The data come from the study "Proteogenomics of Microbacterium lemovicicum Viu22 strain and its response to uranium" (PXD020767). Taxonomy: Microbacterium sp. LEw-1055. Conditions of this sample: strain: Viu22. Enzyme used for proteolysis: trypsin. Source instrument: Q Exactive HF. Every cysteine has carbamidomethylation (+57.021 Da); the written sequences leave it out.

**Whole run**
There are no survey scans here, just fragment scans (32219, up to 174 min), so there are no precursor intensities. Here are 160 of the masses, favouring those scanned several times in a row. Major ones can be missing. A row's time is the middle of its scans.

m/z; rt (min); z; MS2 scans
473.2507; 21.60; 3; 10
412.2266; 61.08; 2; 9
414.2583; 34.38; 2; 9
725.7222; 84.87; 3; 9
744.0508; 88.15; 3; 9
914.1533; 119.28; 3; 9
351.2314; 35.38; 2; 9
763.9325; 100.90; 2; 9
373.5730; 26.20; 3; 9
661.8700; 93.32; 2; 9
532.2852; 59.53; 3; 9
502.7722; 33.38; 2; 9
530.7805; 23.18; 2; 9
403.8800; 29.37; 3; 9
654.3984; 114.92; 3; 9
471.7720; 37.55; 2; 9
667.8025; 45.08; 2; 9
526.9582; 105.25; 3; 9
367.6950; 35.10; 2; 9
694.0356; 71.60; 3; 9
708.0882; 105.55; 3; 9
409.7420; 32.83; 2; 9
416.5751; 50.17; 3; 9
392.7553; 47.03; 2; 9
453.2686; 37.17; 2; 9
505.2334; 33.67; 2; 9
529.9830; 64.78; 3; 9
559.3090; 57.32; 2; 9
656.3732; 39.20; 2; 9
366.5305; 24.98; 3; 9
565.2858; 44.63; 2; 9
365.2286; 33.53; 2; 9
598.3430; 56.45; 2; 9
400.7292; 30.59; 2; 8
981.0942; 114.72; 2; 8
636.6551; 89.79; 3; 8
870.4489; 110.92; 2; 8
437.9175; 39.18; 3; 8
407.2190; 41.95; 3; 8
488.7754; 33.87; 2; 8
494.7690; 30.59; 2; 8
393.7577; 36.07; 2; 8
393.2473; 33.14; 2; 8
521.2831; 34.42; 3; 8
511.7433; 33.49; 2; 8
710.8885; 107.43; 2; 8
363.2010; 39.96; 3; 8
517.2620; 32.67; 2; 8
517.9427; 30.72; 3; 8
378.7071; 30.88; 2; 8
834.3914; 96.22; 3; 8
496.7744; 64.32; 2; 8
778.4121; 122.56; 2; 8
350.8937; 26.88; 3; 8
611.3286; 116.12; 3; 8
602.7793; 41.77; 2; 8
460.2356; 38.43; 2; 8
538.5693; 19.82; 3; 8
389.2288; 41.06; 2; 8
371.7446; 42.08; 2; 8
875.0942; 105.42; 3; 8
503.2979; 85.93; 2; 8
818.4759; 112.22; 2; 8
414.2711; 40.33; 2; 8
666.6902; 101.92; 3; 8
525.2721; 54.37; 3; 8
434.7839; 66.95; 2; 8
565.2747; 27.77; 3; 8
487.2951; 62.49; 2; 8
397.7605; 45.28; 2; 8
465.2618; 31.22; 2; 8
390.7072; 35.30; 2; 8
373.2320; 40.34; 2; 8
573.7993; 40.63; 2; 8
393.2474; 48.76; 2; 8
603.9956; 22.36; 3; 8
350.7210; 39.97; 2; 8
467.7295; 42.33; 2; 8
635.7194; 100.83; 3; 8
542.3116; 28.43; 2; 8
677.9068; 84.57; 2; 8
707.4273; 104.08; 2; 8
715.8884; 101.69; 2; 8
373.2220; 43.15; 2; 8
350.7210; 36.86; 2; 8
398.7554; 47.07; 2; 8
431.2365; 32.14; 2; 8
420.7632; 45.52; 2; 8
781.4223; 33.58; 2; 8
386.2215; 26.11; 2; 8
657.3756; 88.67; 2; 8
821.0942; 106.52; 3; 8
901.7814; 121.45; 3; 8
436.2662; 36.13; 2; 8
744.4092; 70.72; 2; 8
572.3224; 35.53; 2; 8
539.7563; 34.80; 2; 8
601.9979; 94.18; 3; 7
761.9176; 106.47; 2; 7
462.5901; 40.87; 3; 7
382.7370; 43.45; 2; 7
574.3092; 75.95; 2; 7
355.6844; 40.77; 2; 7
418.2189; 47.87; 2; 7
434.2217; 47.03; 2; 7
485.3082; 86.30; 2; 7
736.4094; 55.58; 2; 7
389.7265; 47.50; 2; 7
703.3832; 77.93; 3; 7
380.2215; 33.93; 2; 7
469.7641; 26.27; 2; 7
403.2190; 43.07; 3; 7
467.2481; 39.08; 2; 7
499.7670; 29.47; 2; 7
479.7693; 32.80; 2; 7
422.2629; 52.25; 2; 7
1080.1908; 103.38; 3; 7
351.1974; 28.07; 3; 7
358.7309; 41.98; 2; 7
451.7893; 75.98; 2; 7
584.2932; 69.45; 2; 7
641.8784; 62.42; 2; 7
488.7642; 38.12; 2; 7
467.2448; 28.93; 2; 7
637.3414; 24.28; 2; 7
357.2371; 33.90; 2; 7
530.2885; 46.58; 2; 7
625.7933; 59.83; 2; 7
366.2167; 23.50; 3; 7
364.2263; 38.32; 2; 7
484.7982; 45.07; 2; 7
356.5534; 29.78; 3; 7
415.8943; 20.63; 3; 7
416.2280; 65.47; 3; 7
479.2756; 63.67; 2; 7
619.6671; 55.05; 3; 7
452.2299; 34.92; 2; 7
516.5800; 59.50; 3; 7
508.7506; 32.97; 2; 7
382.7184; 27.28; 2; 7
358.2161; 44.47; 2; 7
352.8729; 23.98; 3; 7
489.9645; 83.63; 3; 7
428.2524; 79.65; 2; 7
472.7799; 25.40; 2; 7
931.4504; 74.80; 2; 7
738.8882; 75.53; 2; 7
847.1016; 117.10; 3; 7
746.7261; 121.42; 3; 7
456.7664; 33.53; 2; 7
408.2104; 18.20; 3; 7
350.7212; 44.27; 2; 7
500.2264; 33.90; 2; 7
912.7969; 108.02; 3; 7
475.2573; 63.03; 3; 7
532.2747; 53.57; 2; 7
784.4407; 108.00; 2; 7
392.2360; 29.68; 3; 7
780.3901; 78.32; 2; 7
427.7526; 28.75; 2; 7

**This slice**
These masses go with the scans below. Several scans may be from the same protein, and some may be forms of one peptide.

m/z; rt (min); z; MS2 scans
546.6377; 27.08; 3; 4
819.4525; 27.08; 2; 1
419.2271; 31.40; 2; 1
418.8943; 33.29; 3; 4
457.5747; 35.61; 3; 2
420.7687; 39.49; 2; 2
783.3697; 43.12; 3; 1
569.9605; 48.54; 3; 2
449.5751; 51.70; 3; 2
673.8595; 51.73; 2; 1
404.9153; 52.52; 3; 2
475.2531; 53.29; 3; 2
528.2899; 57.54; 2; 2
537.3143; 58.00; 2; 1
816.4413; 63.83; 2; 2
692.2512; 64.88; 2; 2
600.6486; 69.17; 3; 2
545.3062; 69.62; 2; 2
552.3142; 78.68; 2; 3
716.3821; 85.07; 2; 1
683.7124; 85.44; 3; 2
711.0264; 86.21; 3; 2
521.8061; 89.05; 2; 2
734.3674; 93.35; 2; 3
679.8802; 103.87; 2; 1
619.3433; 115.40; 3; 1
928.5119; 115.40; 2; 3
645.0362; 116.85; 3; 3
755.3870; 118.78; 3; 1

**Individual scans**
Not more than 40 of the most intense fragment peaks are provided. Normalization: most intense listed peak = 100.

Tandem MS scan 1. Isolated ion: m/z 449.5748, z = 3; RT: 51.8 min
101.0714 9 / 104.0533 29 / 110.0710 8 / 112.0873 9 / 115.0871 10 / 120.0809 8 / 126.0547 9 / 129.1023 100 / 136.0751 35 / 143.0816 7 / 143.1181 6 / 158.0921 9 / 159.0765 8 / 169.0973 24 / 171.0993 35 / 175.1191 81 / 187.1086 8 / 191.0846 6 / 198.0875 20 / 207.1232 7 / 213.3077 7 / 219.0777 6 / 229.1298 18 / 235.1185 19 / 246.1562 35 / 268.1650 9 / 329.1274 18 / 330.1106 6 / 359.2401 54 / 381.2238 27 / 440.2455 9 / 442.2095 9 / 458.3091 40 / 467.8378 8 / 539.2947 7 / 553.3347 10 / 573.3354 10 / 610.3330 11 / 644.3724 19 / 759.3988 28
Top candidate: QSMLKDADVLAR, probability 99%
Peak assignments: a1 101.0714, imm(M) 104.0533, imm(R-NH3) 112.0873, y1-NH3 158.0921, y1 175.1191, internal-SM-CO 191.0846, b2-H2O 198.0875, internal-SM 219.0777, y2-NH3 229.1298, y2 246.1562, b3-H2O 329.1274, b3-NH3 330.1106, y3 359.2401, b4-H2O 442.2095, y4 458.3091, y5 573.3354, y6 644.3724, y7 759.3988
Probably mixed in: LPAVTALAAGTPHK (3+, m/z 449.60): y3 381.2238, y5 539.2947, b6 553.3347, y6 610.3330

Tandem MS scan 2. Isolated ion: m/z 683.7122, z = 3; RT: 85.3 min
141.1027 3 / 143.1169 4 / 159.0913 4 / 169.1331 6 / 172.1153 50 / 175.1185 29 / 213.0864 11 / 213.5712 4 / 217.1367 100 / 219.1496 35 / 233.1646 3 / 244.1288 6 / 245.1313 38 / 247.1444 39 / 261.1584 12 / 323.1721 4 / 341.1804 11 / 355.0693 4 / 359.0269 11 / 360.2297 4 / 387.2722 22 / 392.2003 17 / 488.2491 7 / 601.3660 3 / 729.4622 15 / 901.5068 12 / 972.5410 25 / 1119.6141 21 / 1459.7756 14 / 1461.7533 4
Top candidate: MIFVVPDKFAGDKVDVLR, probability 99%
Peak assignments: y1 175.1185, internal-PD 213.0864, a2 217.1367, internal-FV-CO 219.1496, internal-IF-CO 233.1646, internal-DK 244.1288, b2 245.1313, internal-FV 247.1444, internal-IF 261.1584, internal-PDK 341.1804, internal-IFV 360.2297, y3 387.2722, b3 392.2003, internal-PDKF 488.2491, y5 601.3660, y6 729.4622, y8 901.5068, y9 972.5410, y10 1119.6141, y13 1459.7756

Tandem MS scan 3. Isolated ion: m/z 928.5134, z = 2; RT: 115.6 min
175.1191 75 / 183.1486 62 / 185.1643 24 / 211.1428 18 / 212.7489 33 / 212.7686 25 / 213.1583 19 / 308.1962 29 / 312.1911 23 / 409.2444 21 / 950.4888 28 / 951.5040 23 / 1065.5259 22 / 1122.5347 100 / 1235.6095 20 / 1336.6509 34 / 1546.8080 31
Top candidate: LVPPLTIGDTEVGEFLR, probability 99%
Peak assignments: y1 175.1191, internal-PL-CO 183.1486, a2 185.1643, internal-PL 211.1428, b2 213.1583, internal-PPL 308.1962, internal-PLT 312.1911, internal-PPLT 409.2444, y8 950.4888, y9 1065.5259, y10 1122.5347, y11 1235.6095, y12 1336.6509, y14 1546.8080

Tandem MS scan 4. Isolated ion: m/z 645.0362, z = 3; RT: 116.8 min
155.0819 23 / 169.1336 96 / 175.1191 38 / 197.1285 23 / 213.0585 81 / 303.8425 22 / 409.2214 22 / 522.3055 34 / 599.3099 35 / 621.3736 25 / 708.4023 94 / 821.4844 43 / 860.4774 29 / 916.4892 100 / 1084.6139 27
Top candidate: IAREEIFGPVLSVLSFR, probability 99%
Peak assignments: internal-GP 155.0819, internal-PV-CO 169.1336, y1 175.1191, internal-PV 197.1285, y3 409.2214, y4 522.3055, b5 599.3099, y5 621.3736, y6 708.4023, y7 821.4844, b8 916.4892

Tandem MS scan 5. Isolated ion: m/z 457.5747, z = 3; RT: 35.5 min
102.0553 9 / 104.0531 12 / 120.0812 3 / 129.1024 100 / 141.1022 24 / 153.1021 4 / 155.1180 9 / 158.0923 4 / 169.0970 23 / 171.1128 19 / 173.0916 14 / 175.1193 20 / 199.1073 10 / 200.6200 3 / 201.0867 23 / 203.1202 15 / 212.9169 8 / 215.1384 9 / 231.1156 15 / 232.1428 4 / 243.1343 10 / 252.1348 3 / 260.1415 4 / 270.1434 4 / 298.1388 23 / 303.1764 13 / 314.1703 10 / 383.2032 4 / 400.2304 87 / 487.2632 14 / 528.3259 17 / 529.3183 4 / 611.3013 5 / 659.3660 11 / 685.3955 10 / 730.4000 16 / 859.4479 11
Top candidate: TPAEIEAMKPAGR, probability 99%
Peak assignments: imm(E) 102.0553, imm(M) 104.0531, internal-PA-CO 141.1022, y1-NH3 158.0923, internal-PA 169.0970, a2 171.1128, internal-AE-CO 173.0916, y1 175.1193, b2 199.1073, y4++ 200.6200, internal-AE 201.0867, internal-EI-CO 215.1384, y2 232.1428, internal-EI 243.1343, b3-H2O 252.1348, internal-MK 260.1415, b3 270.1434, internal-PAE 298.1388, y3 303.1764, internal-AEI 314.1703, y4-NH3 383.2032, y4 400.2304, y5 528.3259, internal-PAEIEA 611.3013, y6 659.3660, y7 730.4000, y8 859.4479

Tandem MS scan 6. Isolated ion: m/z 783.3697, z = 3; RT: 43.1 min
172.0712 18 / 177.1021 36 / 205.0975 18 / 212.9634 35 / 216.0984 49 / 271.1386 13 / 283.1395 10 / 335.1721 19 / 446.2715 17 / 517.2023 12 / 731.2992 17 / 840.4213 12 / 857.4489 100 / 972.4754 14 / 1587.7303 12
Top candidate: SAGFGNVQPGTCTVDPNAEGNKK, probability 60%
Peak assignments: internal-GN 172.0712, internal-GF-CO 177.1021, internal-GF 205.0975, b3 216.0984, internal-GNV 271.1386, internal-QPG 283.1395, y4 446.2715, b6-NH3 517.2023, y8-NH3 840.4213, y8 857.4489, y9 972.4754

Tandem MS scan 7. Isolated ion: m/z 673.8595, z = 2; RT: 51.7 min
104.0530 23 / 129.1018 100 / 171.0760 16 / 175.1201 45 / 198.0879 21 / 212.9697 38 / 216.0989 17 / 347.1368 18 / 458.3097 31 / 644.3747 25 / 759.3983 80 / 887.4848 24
The same neutral mass as scan 1, at another charge and at about the same time. The peaks in common include that scan's y1, y4, y6 and y7.
Top candidate: QSMLKDADVLAR, probability 99%
Peak assignments: imm(M) 104.0530, y1 175.1201, b2-H2O 198.0879, b2 216.0989, b3 347.1368, y4 458.3097, y6 644.3747, y7 759.3983, y8 887.4848

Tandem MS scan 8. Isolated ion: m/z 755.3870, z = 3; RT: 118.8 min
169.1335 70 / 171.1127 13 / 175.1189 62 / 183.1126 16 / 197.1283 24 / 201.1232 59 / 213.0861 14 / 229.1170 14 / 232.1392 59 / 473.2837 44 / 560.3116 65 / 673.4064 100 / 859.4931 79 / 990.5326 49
Top candidate: EVGDTTTLADTAVMSVISAQVR, probability 90%
Peak assignments: internal-AV 171.1127, y1 175.1189, a2 201.1232, b2 229.1170, y4 473.2837, y5 560.3116, y8 859.4931, y9 990.5326

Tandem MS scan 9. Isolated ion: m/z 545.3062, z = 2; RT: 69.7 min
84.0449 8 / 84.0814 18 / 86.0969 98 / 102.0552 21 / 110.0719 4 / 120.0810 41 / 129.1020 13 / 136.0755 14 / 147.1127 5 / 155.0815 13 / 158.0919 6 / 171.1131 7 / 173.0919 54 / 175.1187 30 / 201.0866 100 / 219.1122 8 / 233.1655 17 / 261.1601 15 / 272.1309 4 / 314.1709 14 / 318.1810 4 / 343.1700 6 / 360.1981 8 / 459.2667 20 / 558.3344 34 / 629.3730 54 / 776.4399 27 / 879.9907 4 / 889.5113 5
Top candidate: AELFAVVANR, probability 99%
Peak assignments: imm(E-H2O) 84.0449, imm(L/I) 86.0969, imm(E) 102.0552, imm(F) 120.0810, y1-NH3 158.0919, internal-AV 171.1131, a2 173.0919, y1 175.1187, b2 201.0866, internal-FA 219.1122, internal-LF-CO 233.1655, internal-LF 261.1601, b3 314.1709, internal-FAV 318.1810, y3-NH3 343.1700, y3 360.1981, y4 459.2667, y5 558.3344, y6 629.3730, y7 776.4399

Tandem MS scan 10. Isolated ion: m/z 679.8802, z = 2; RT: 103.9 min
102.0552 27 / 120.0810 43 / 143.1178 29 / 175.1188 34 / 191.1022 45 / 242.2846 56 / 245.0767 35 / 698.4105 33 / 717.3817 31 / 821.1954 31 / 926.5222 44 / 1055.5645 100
Top candidate: VRVETLIDELTA, probability 90%
Peak assignments: imm(E) 102.0552, y2 191.1022, internal-DE 245.0767, b6 698.4105, b8 926.5222, b9 1055.5645

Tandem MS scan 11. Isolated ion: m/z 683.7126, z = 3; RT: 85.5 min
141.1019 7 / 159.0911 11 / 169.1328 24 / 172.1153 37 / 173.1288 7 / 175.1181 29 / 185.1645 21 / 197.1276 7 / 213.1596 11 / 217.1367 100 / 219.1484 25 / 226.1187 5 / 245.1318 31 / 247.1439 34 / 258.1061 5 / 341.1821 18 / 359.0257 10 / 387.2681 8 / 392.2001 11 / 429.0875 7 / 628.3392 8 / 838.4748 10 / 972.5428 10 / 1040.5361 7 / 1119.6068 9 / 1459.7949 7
The same precursor as scan 2 and at about the same time. The peaks in common include that scan's b2, b3, y1, y3, y9, y10 and y13.
Top candidate: MIFVVPDKFAGDKVDVLR, probability 90%
Peak assignments: internal-VP-CO 169.1328, y1 175.1181, internal-VL-CO 185.1645, internal-VP 197.1276, internal-VL 213.1596, a2 217.1367, internal-FV-CO 219.1484, b2 245.1318, internal-FV 247.1439, internal-PDK 341.1821, y3 387.2681, b3 392.2001, y9 972.5428, y10 1119.6068, y13 1459.7949

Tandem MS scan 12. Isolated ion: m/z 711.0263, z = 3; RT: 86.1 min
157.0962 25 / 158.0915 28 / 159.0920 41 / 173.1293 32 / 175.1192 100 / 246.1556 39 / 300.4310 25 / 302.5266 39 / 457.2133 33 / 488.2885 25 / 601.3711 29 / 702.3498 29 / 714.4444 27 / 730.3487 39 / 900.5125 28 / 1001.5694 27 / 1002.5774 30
Top candidate: RADNVSSPSSETADLLEALR, probability 90%
Peak assignments: y1-NH3 158.0915, y1 175.1192, b4 457.2133, y4 488.2885, y5 601.3711, a7 702.3498, y6 714.4444, b7 730.3487, y8 900.5125, y9 1001.5694, y9 iso1 1002.5774

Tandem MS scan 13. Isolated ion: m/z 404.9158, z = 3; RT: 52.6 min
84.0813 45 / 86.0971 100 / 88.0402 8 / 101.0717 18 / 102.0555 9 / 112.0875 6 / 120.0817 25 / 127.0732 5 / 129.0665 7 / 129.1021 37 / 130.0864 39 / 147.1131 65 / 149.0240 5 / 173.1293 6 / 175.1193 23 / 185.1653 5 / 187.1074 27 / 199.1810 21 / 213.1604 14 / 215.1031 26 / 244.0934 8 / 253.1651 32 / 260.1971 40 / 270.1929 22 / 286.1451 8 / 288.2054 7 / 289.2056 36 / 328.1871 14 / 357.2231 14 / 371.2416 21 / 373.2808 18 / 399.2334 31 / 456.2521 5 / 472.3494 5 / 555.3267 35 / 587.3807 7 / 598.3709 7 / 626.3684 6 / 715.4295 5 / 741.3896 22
Top candidate: LREVGADVLLK, probability 99%
Peak assignments: imm(K-NH3) 84.0813, imm(L/I) 86.0971, imm(D) 88.0402, internal-GA-CO 101.0717, imm(E) 102.0555, imm(R-NH3) 112.0875, internal-GA 129.0665, y1-H2O 129.1021, y1-NH3 130.0864, y1 147.1131, internal-VL-CO 185.1653, internal-DV-CO 187.1074, internal-VL 213.1604, internal-DV 215.1031, internal-GAD 244.0934, b2-NH3 253.1651, y2 260.1971, b2 270.1929, internal-DVL 328.1871, a3 371.2416, y3 373.2808, b3 399.2334, y4 472.3494, b5 555.3267, y5 587.3807, a6 598.3709, b6 626.3684, y7 715.4295, b7 741.3896

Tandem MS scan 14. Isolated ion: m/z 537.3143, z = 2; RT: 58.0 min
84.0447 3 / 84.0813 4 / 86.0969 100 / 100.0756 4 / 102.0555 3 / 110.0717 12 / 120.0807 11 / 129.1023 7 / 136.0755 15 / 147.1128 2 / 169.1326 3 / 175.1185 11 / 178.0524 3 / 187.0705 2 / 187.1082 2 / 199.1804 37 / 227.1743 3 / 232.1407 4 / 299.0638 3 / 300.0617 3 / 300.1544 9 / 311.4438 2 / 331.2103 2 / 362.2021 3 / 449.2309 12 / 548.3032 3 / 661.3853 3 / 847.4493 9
Top candidate: LLGELVSGGTK, probability 99%
Peak assignments: imm(E-H2O) 84.0447, imm(K-NH3) 84.0813, imm(L/I) 86.0969, imm(E) 102.0555, y1-H2O 129.1023, y1 147.1128, internal-GE 187.0705, internal-VS 187.1082, a2 199.1804, b2 227.1743, internal-LGE 300.1544, y4 362.2021, y5 449.2309, y6 548.3032, y7 661.3853, y9 847.4493

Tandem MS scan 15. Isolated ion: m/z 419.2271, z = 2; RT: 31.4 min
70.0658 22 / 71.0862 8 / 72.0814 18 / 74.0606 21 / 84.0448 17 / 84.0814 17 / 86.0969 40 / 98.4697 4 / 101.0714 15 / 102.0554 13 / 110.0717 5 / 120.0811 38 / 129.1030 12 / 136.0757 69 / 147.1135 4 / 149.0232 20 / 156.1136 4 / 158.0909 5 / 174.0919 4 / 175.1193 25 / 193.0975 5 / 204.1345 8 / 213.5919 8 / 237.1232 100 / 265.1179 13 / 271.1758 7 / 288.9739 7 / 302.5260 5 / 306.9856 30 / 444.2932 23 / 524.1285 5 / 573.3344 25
Top candidate: TYEGVIR, probability 90%
Peak assignments: imm(V) 72.0814, a1 74.0606, imm(E-H2O) 84.0448, imm(L/I) 86.0969, imm(E) 102.0554, imm(Y) 136.0757, y1-NH3 158.0909, y1 175.1193, a2 237.1232, b2 265.1179, y2-NH3 271.1758, y4 444.2932, y5 573.3344

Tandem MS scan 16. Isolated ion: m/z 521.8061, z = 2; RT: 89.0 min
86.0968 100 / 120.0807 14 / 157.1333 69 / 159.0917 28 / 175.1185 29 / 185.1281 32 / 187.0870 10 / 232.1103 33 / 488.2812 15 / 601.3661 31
Top candidate: ALAWLALER, probability 99%
Peak assignments: imm(L/I) 86.0968, a2 157.1333, imm(W) 159.0917, y1 175.1185, b2 185.1281, y4 488.2812, y5 601.3661

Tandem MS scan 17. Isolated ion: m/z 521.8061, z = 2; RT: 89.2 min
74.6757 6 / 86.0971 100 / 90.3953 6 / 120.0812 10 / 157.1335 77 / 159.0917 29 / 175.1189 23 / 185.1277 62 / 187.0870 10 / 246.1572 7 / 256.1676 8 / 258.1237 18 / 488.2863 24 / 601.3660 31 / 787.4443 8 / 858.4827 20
Same precursor as scan 16 and at about the same time. Shared peaks include scan 16's b2, y1, y4 and y5.
Top candidate: ALAWLALER, probability 99%
Peak assignments: imm(L/I) 86.0971, a2 157.1335, imm(W) 159.0917, y1 175.1189, b2 185.1277, b3 256.1676, internal-AW 258.1237, y4 488.2863, y5 601.3660, y6 787.4443, y7 858.4827

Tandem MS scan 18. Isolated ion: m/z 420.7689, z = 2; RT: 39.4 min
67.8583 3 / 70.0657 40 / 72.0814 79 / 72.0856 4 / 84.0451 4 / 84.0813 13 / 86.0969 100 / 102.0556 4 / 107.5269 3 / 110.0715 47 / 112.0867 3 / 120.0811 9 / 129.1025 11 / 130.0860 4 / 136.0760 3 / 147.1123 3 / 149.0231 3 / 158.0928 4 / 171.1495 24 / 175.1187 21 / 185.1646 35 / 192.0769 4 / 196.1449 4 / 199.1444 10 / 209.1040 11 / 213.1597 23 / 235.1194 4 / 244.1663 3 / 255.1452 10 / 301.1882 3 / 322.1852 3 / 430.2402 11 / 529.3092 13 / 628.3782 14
Top candidate: VLVVSAPR, probability 70%
Peak assignments: imm(P) 70.0657, imm(V) 72.0814, imm(L/I) 86.0969, imm(R-NH3) 112.0867, y1-NH3 158.0928, internal-VV-CO 171.1495, y1 175.1187, a2 185.1646, internal-VV 199.1444, b2 213.1597, y2-NH3 255.1452, y4 430.2402, y5 529.3092, y6 628.3782

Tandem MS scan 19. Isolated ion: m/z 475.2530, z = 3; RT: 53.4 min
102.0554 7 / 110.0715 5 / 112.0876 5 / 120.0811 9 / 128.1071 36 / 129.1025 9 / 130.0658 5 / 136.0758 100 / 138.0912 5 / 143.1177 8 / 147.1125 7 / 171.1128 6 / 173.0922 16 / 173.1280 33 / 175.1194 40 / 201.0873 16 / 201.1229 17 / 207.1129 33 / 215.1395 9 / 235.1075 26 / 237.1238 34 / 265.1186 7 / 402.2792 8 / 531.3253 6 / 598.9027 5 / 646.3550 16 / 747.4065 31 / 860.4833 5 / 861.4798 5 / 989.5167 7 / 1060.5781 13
Top candidate: VTYAELTDEVKR, probability 99%
Peak assignments: imm(E) 102.0554, imm(R-NH3) 112.0876, imm(Y) 136.0758, internal-AE-CO 173.0922, a2 173.1280, y1 175.1194, internal-AE 201.0873, b2 201.1229, internal-YA-CO 207.1129, internal-LT 215.1395, internal-YA 235.1075, internal-TY-CO 237.1238, internal-TY 265.1186, y3 402.2792, y4 531.3253, y5 646.3550, y6 747.4065, y7 860.4833, y7 iso1 861.4798, y8 989.5167, y9 1060.5781

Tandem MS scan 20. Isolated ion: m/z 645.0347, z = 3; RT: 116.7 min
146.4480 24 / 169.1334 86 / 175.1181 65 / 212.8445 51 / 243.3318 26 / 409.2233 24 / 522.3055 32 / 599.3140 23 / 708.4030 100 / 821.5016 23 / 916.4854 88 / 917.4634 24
Same precursor as scan 4 and at about the same time. Shared peaks include scan 4's b5, b8, y1, y3, y4, y6 and y7.
Top candidate: IAREEIFGPVLSVLSFR, probability 90%
Peak assignments: y1 175.1181, y3 409.2233, y4 522.3055, b5 599.3140, y6 708.4030, y7 821.5016, b8 916.4854

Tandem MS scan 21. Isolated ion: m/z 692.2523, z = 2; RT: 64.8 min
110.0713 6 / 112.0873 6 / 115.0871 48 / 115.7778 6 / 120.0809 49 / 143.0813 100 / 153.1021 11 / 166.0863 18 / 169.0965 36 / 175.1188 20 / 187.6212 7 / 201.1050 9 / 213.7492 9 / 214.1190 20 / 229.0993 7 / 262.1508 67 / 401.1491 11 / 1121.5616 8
Top candidate: unidentified

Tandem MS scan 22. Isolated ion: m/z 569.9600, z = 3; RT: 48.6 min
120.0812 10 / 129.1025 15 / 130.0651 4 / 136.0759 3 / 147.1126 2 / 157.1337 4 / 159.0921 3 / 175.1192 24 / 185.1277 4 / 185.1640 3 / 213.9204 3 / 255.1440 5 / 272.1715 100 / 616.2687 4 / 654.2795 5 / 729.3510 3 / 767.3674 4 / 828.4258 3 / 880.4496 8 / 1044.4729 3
Top candidate: AGTASHEILVIDNDPR, probability 90%
Peak assignments: y1 175.1192, y2-NH3 255.1440, y2 272.1715, y5 616.2687, b7 654.2795, y6 729.3510, b8 767.3674, y7 828.4258, b9 880.4496

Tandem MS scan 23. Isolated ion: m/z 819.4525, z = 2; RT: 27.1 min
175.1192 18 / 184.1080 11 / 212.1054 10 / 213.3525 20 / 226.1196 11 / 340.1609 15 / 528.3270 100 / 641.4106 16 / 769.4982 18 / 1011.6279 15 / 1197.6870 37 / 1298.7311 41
Top candidate: NPQTGEEIKIPAGKR, probability 99%
Peak assignments: y1 175.1192, a2 184.1080, b2 212.1054, internal-PQ 226.1196, b3 340.1609, y5 528.3270, y6 641.4106, y7 769.4982, y9 1011.6279, y11 1197.6870, y12 1298.7311

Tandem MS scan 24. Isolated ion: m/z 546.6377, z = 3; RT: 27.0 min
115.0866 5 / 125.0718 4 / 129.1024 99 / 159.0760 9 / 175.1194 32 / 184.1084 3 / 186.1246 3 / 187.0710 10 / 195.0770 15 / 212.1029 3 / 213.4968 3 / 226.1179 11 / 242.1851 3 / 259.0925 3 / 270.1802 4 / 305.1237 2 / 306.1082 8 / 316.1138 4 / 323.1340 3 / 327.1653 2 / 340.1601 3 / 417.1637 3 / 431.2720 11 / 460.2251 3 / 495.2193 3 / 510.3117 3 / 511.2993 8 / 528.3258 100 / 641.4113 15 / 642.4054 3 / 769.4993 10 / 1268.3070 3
The same neutral mass as scan 23, in a different charge state and at about the same time. The peaks in common include scan 23's b2, b3, y1, y5, y6 and y7.
Top candidate: NPQTGEEIKIPAGKR, probability 99%
Peak assignments: internal-TG 159.0760, y1 175.1194, a2 184.1084, internal-GK 186.1246, internal-GE 187.0710, b2-NH3 195.0770, b2 212.1029, internal-PQ 226.1179, internal-IK 242.1851, internal-EE 259.0925, internal-GEE 316.1138, b3-NH3 323.1340, internal-PQT 327.1653, b3 340.1601, internal-TGEE 417.1637, y4 431.2720, y5-NH3 511.2993, y5 528.3258, y6 641.4113, y7 769.4993

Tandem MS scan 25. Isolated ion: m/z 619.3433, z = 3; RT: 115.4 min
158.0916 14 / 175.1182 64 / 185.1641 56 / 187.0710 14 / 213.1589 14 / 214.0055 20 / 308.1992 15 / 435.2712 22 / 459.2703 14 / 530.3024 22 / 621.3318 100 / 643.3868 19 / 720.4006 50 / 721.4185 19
Top candidate: LVPPLTIGDTEVGEFLR, probability 90%
Peak assignments: y1-NH3 158.0916, y1 175.1182, a2 185.1641, internal-GE 187.0710, b2 213.1589, y3 435.2712, y5 621.3318, y6 720.4006

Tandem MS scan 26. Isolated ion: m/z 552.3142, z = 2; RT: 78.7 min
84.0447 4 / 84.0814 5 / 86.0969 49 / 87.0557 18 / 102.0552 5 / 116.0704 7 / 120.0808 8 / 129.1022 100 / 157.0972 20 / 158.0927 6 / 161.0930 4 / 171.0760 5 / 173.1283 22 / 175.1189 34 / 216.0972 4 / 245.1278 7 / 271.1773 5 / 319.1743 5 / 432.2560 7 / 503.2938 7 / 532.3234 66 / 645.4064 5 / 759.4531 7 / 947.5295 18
Top candidate: GVSTNIPFLR, probability 99%
Peak assignments: imm(L/I) 86.0969, imm(N) 87.0557, imm(F) 120.0808, a2 129.1022, b2 157.0972, y1-NH3 158.0927, y1 175.1189, internal-TN 216.0972, internal-PF 245.1278, y2-NH3 271.1773, y4 532.3234, y5 645.4064, y6 759.4531, y8 947.5295

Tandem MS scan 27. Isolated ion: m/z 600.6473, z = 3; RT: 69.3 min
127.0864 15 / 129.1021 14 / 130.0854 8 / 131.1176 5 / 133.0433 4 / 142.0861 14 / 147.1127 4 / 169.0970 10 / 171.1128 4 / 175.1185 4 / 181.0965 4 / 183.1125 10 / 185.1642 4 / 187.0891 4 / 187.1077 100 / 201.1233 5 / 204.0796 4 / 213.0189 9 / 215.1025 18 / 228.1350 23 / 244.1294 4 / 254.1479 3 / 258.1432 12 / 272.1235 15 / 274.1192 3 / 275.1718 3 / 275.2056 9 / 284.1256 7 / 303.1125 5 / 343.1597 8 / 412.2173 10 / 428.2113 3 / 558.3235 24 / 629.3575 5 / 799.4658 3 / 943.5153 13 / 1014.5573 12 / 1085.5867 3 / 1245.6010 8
Top candidate: DVGAVICAAGSGLAPADKK, probability 99%
Peak assignments: y1-H2O 129.1021, y1-NH3 130.0854, imm(C(cam)) 133.0433, y1 147.1127, internal-AP 169.0970, internal-AV 171.1128, a2 187.1077, b2 215.1025, internal-VGA 228.1350, a3 244.1294, internal-SGL 258.1432, b3 272.1235, internal-IC 274.1192, y2 275.2056, internal-PAD 284.1256, internal-CAA 303.1125, b4 343.1597, internal-PADK 412.2173, y5 558.3235, y6 629.3575, y8 799.4658, y10 943.5153, y11 1014.5573, y12 1085.5867

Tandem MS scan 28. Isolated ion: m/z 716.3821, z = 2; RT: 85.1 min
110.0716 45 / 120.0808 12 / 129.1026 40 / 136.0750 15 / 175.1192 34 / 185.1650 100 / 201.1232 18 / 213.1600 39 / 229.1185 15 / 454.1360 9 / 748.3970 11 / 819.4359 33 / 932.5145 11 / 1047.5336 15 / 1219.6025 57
Top candidate: IVGDDIAIETVMR, probability 99%
Peak assignments: y1 175.1192, a2 185.1650, internal-TV 201.1232, b2 213.1600, internal-DI 229.1185, y6 748.3970, y7 819.4359, y8 932.5145, y9 1047.5336, y11 1219.6025

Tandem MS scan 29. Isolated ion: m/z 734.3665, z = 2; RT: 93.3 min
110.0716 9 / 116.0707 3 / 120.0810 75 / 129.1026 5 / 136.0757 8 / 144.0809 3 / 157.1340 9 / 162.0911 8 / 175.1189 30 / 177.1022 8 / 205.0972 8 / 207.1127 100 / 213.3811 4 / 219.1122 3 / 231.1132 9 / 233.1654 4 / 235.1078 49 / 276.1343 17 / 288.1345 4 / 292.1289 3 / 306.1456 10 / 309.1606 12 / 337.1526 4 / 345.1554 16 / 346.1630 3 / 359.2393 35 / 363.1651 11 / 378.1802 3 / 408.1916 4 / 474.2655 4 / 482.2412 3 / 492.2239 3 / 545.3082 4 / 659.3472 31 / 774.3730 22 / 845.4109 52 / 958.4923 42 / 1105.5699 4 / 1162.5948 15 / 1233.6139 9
Top candidate: SFAGFLADNADALR, probability 99%
Peak assignments: imm(F) 120.0810, y1 175.1189, internal-GF-CO 177.1022, internal-GF 205.0972, a2 207.1127, internal-FA 219.1122, b2 235.1078, internal-FAG 276.1343, b3-H2O 288.1345, b3 306.1456, b4-H2O 345.1554, y3 359.2393, b4 363.1651, y4 474.2655, b5-H2O 492.2239, y5 545.3082, y6 659.3472, y7 774.3730, y8 845.4109, y9 958.4923, y10 1105.5699, y11 1162.5948, y12 1233.6139

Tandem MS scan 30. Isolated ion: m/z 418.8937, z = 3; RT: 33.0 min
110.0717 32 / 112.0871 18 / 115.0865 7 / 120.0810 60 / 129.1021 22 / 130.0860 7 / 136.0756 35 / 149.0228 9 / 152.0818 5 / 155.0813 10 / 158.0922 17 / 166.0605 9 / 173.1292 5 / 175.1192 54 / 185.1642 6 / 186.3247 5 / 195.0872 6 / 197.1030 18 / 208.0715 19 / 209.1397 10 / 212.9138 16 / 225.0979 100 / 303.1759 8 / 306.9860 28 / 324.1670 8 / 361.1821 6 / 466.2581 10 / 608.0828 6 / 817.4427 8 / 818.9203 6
Top candidate: SHVPGFLRGER, probability 90%
Peak assignments: imm(H) 110.0717, imm(R-NH3) 112.0871, imm(F) 120.0810, internal-PG 155.0813, y1-NH3 158.0922, y1 175.1192, a2 197.1030, b2 225.0979, b3 324.1670, y3 361.1821, y8++ 466.2581

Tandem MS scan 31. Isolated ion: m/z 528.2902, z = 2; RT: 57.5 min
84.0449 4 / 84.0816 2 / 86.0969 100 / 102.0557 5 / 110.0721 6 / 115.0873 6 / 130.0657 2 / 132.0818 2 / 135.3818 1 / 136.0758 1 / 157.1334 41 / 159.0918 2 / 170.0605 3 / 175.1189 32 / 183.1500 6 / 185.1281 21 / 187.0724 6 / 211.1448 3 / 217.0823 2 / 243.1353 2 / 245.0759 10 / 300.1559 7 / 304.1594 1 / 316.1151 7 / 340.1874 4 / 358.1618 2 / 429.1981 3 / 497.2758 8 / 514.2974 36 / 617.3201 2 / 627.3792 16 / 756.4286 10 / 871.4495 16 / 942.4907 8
Top candidate: LADELPIER, probability 99%
Peak assignments: imm(E-H2O) 84.0449, imm(L/I) 86.0969, imm(E) 102.0557, a2 157.1334, y1 175.1189, internal-LP-CO 183.1500, b2 185.1281, internal-AD 187.0724, internal-LP 211.1448, internal-DE-CO 217.0823, internal-EL 243.1353, internal-DE 245.0759, b3 300.1559, y2 304.1594, internal-ADE 316.1151, internal-ELP 340.1874, internal-DEL 358.1618, b4 429.1981, y4-NH3 497.2758, y4 514.2974, y5 627.3792, y6 756.4286, y7 871.4495, y8 942.4907

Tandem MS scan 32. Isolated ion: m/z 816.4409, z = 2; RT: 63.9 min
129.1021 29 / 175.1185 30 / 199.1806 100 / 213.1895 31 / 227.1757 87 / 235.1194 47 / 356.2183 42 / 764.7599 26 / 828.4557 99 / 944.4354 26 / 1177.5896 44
Top candidate: LIEVPHDPDTNIIR, probability 90%
Peak assignments: y1 175.1185, a2 199.1806, b2 227.1757, internal-PH 235.1194, b3 356.2183, y7 828.4557, y10 1177.5896

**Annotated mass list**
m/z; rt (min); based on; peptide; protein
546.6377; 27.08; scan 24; NPQTGEEIKIPAGKR; -
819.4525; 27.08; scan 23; NPQTGEEIKIPAGKR; -
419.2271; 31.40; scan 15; TYEGVIR; -
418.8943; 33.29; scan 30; SHVPGFLRGER; -
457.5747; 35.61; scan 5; TPAEIEAMKPAGR; -
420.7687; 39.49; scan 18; VLVVSAPR (uncertain); -
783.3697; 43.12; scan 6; SAGFGNVQPGTCTVDPNAEGNKK (uncertain); -
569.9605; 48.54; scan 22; AGTASHEILVIDNDPR; -
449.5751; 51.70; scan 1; QSMLKDADVLAR; -
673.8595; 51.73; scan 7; QSMLKDADVLAR; -
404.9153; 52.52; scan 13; LREVGADVLLK; -
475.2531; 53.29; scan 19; VTYAELTDEVKR; acs
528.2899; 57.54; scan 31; LADELPIER; -
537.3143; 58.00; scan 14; LLGELVSGGTK; -
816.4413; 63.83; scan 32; LIEVPHDPDTNIIR; -
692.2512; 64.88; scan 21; unknown; -
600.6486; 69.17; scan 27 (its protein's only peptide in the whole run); DVGAVICAAGSGLAPADKK; Thymidine phosphorylase (A0A4Y4B3K9) (rests on one peptide)
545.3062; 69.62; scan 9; AELFAVVANR; -
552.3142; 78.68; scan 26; GVSTNIPFLR; -
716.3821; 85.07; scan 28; IVGDDIAIETVMR; -
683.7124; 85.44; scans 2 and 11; MIFVVPDKFAGDKVDVLR; -
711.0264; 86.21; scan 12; RADNVSSPSSETADLLEALR; -
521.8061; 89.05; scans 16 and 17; ALAWLALER; -
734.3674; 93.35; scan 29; SFAGFLADNADALR; -
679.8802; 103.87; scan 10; VRVETLIDELTA; -
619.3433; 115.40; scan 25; LVPPLTIGDTEVGEFLR; -
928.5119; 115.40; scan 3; LVPPLTIGDTEVGEFLR; -
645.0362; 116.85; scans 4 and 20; IAREEIFGPVLSVLSFR; -
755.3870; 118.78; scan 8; EVGDTTTLADTAVMSVISAQVR; a variant or close relative of acs

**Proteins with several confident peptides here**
- Scans 8 and 19: 2 peptides of Acetyl-coenzyme A synthetase (acs, A0A2T7WPP7, Microbacterium testaceum) or of its close relatives.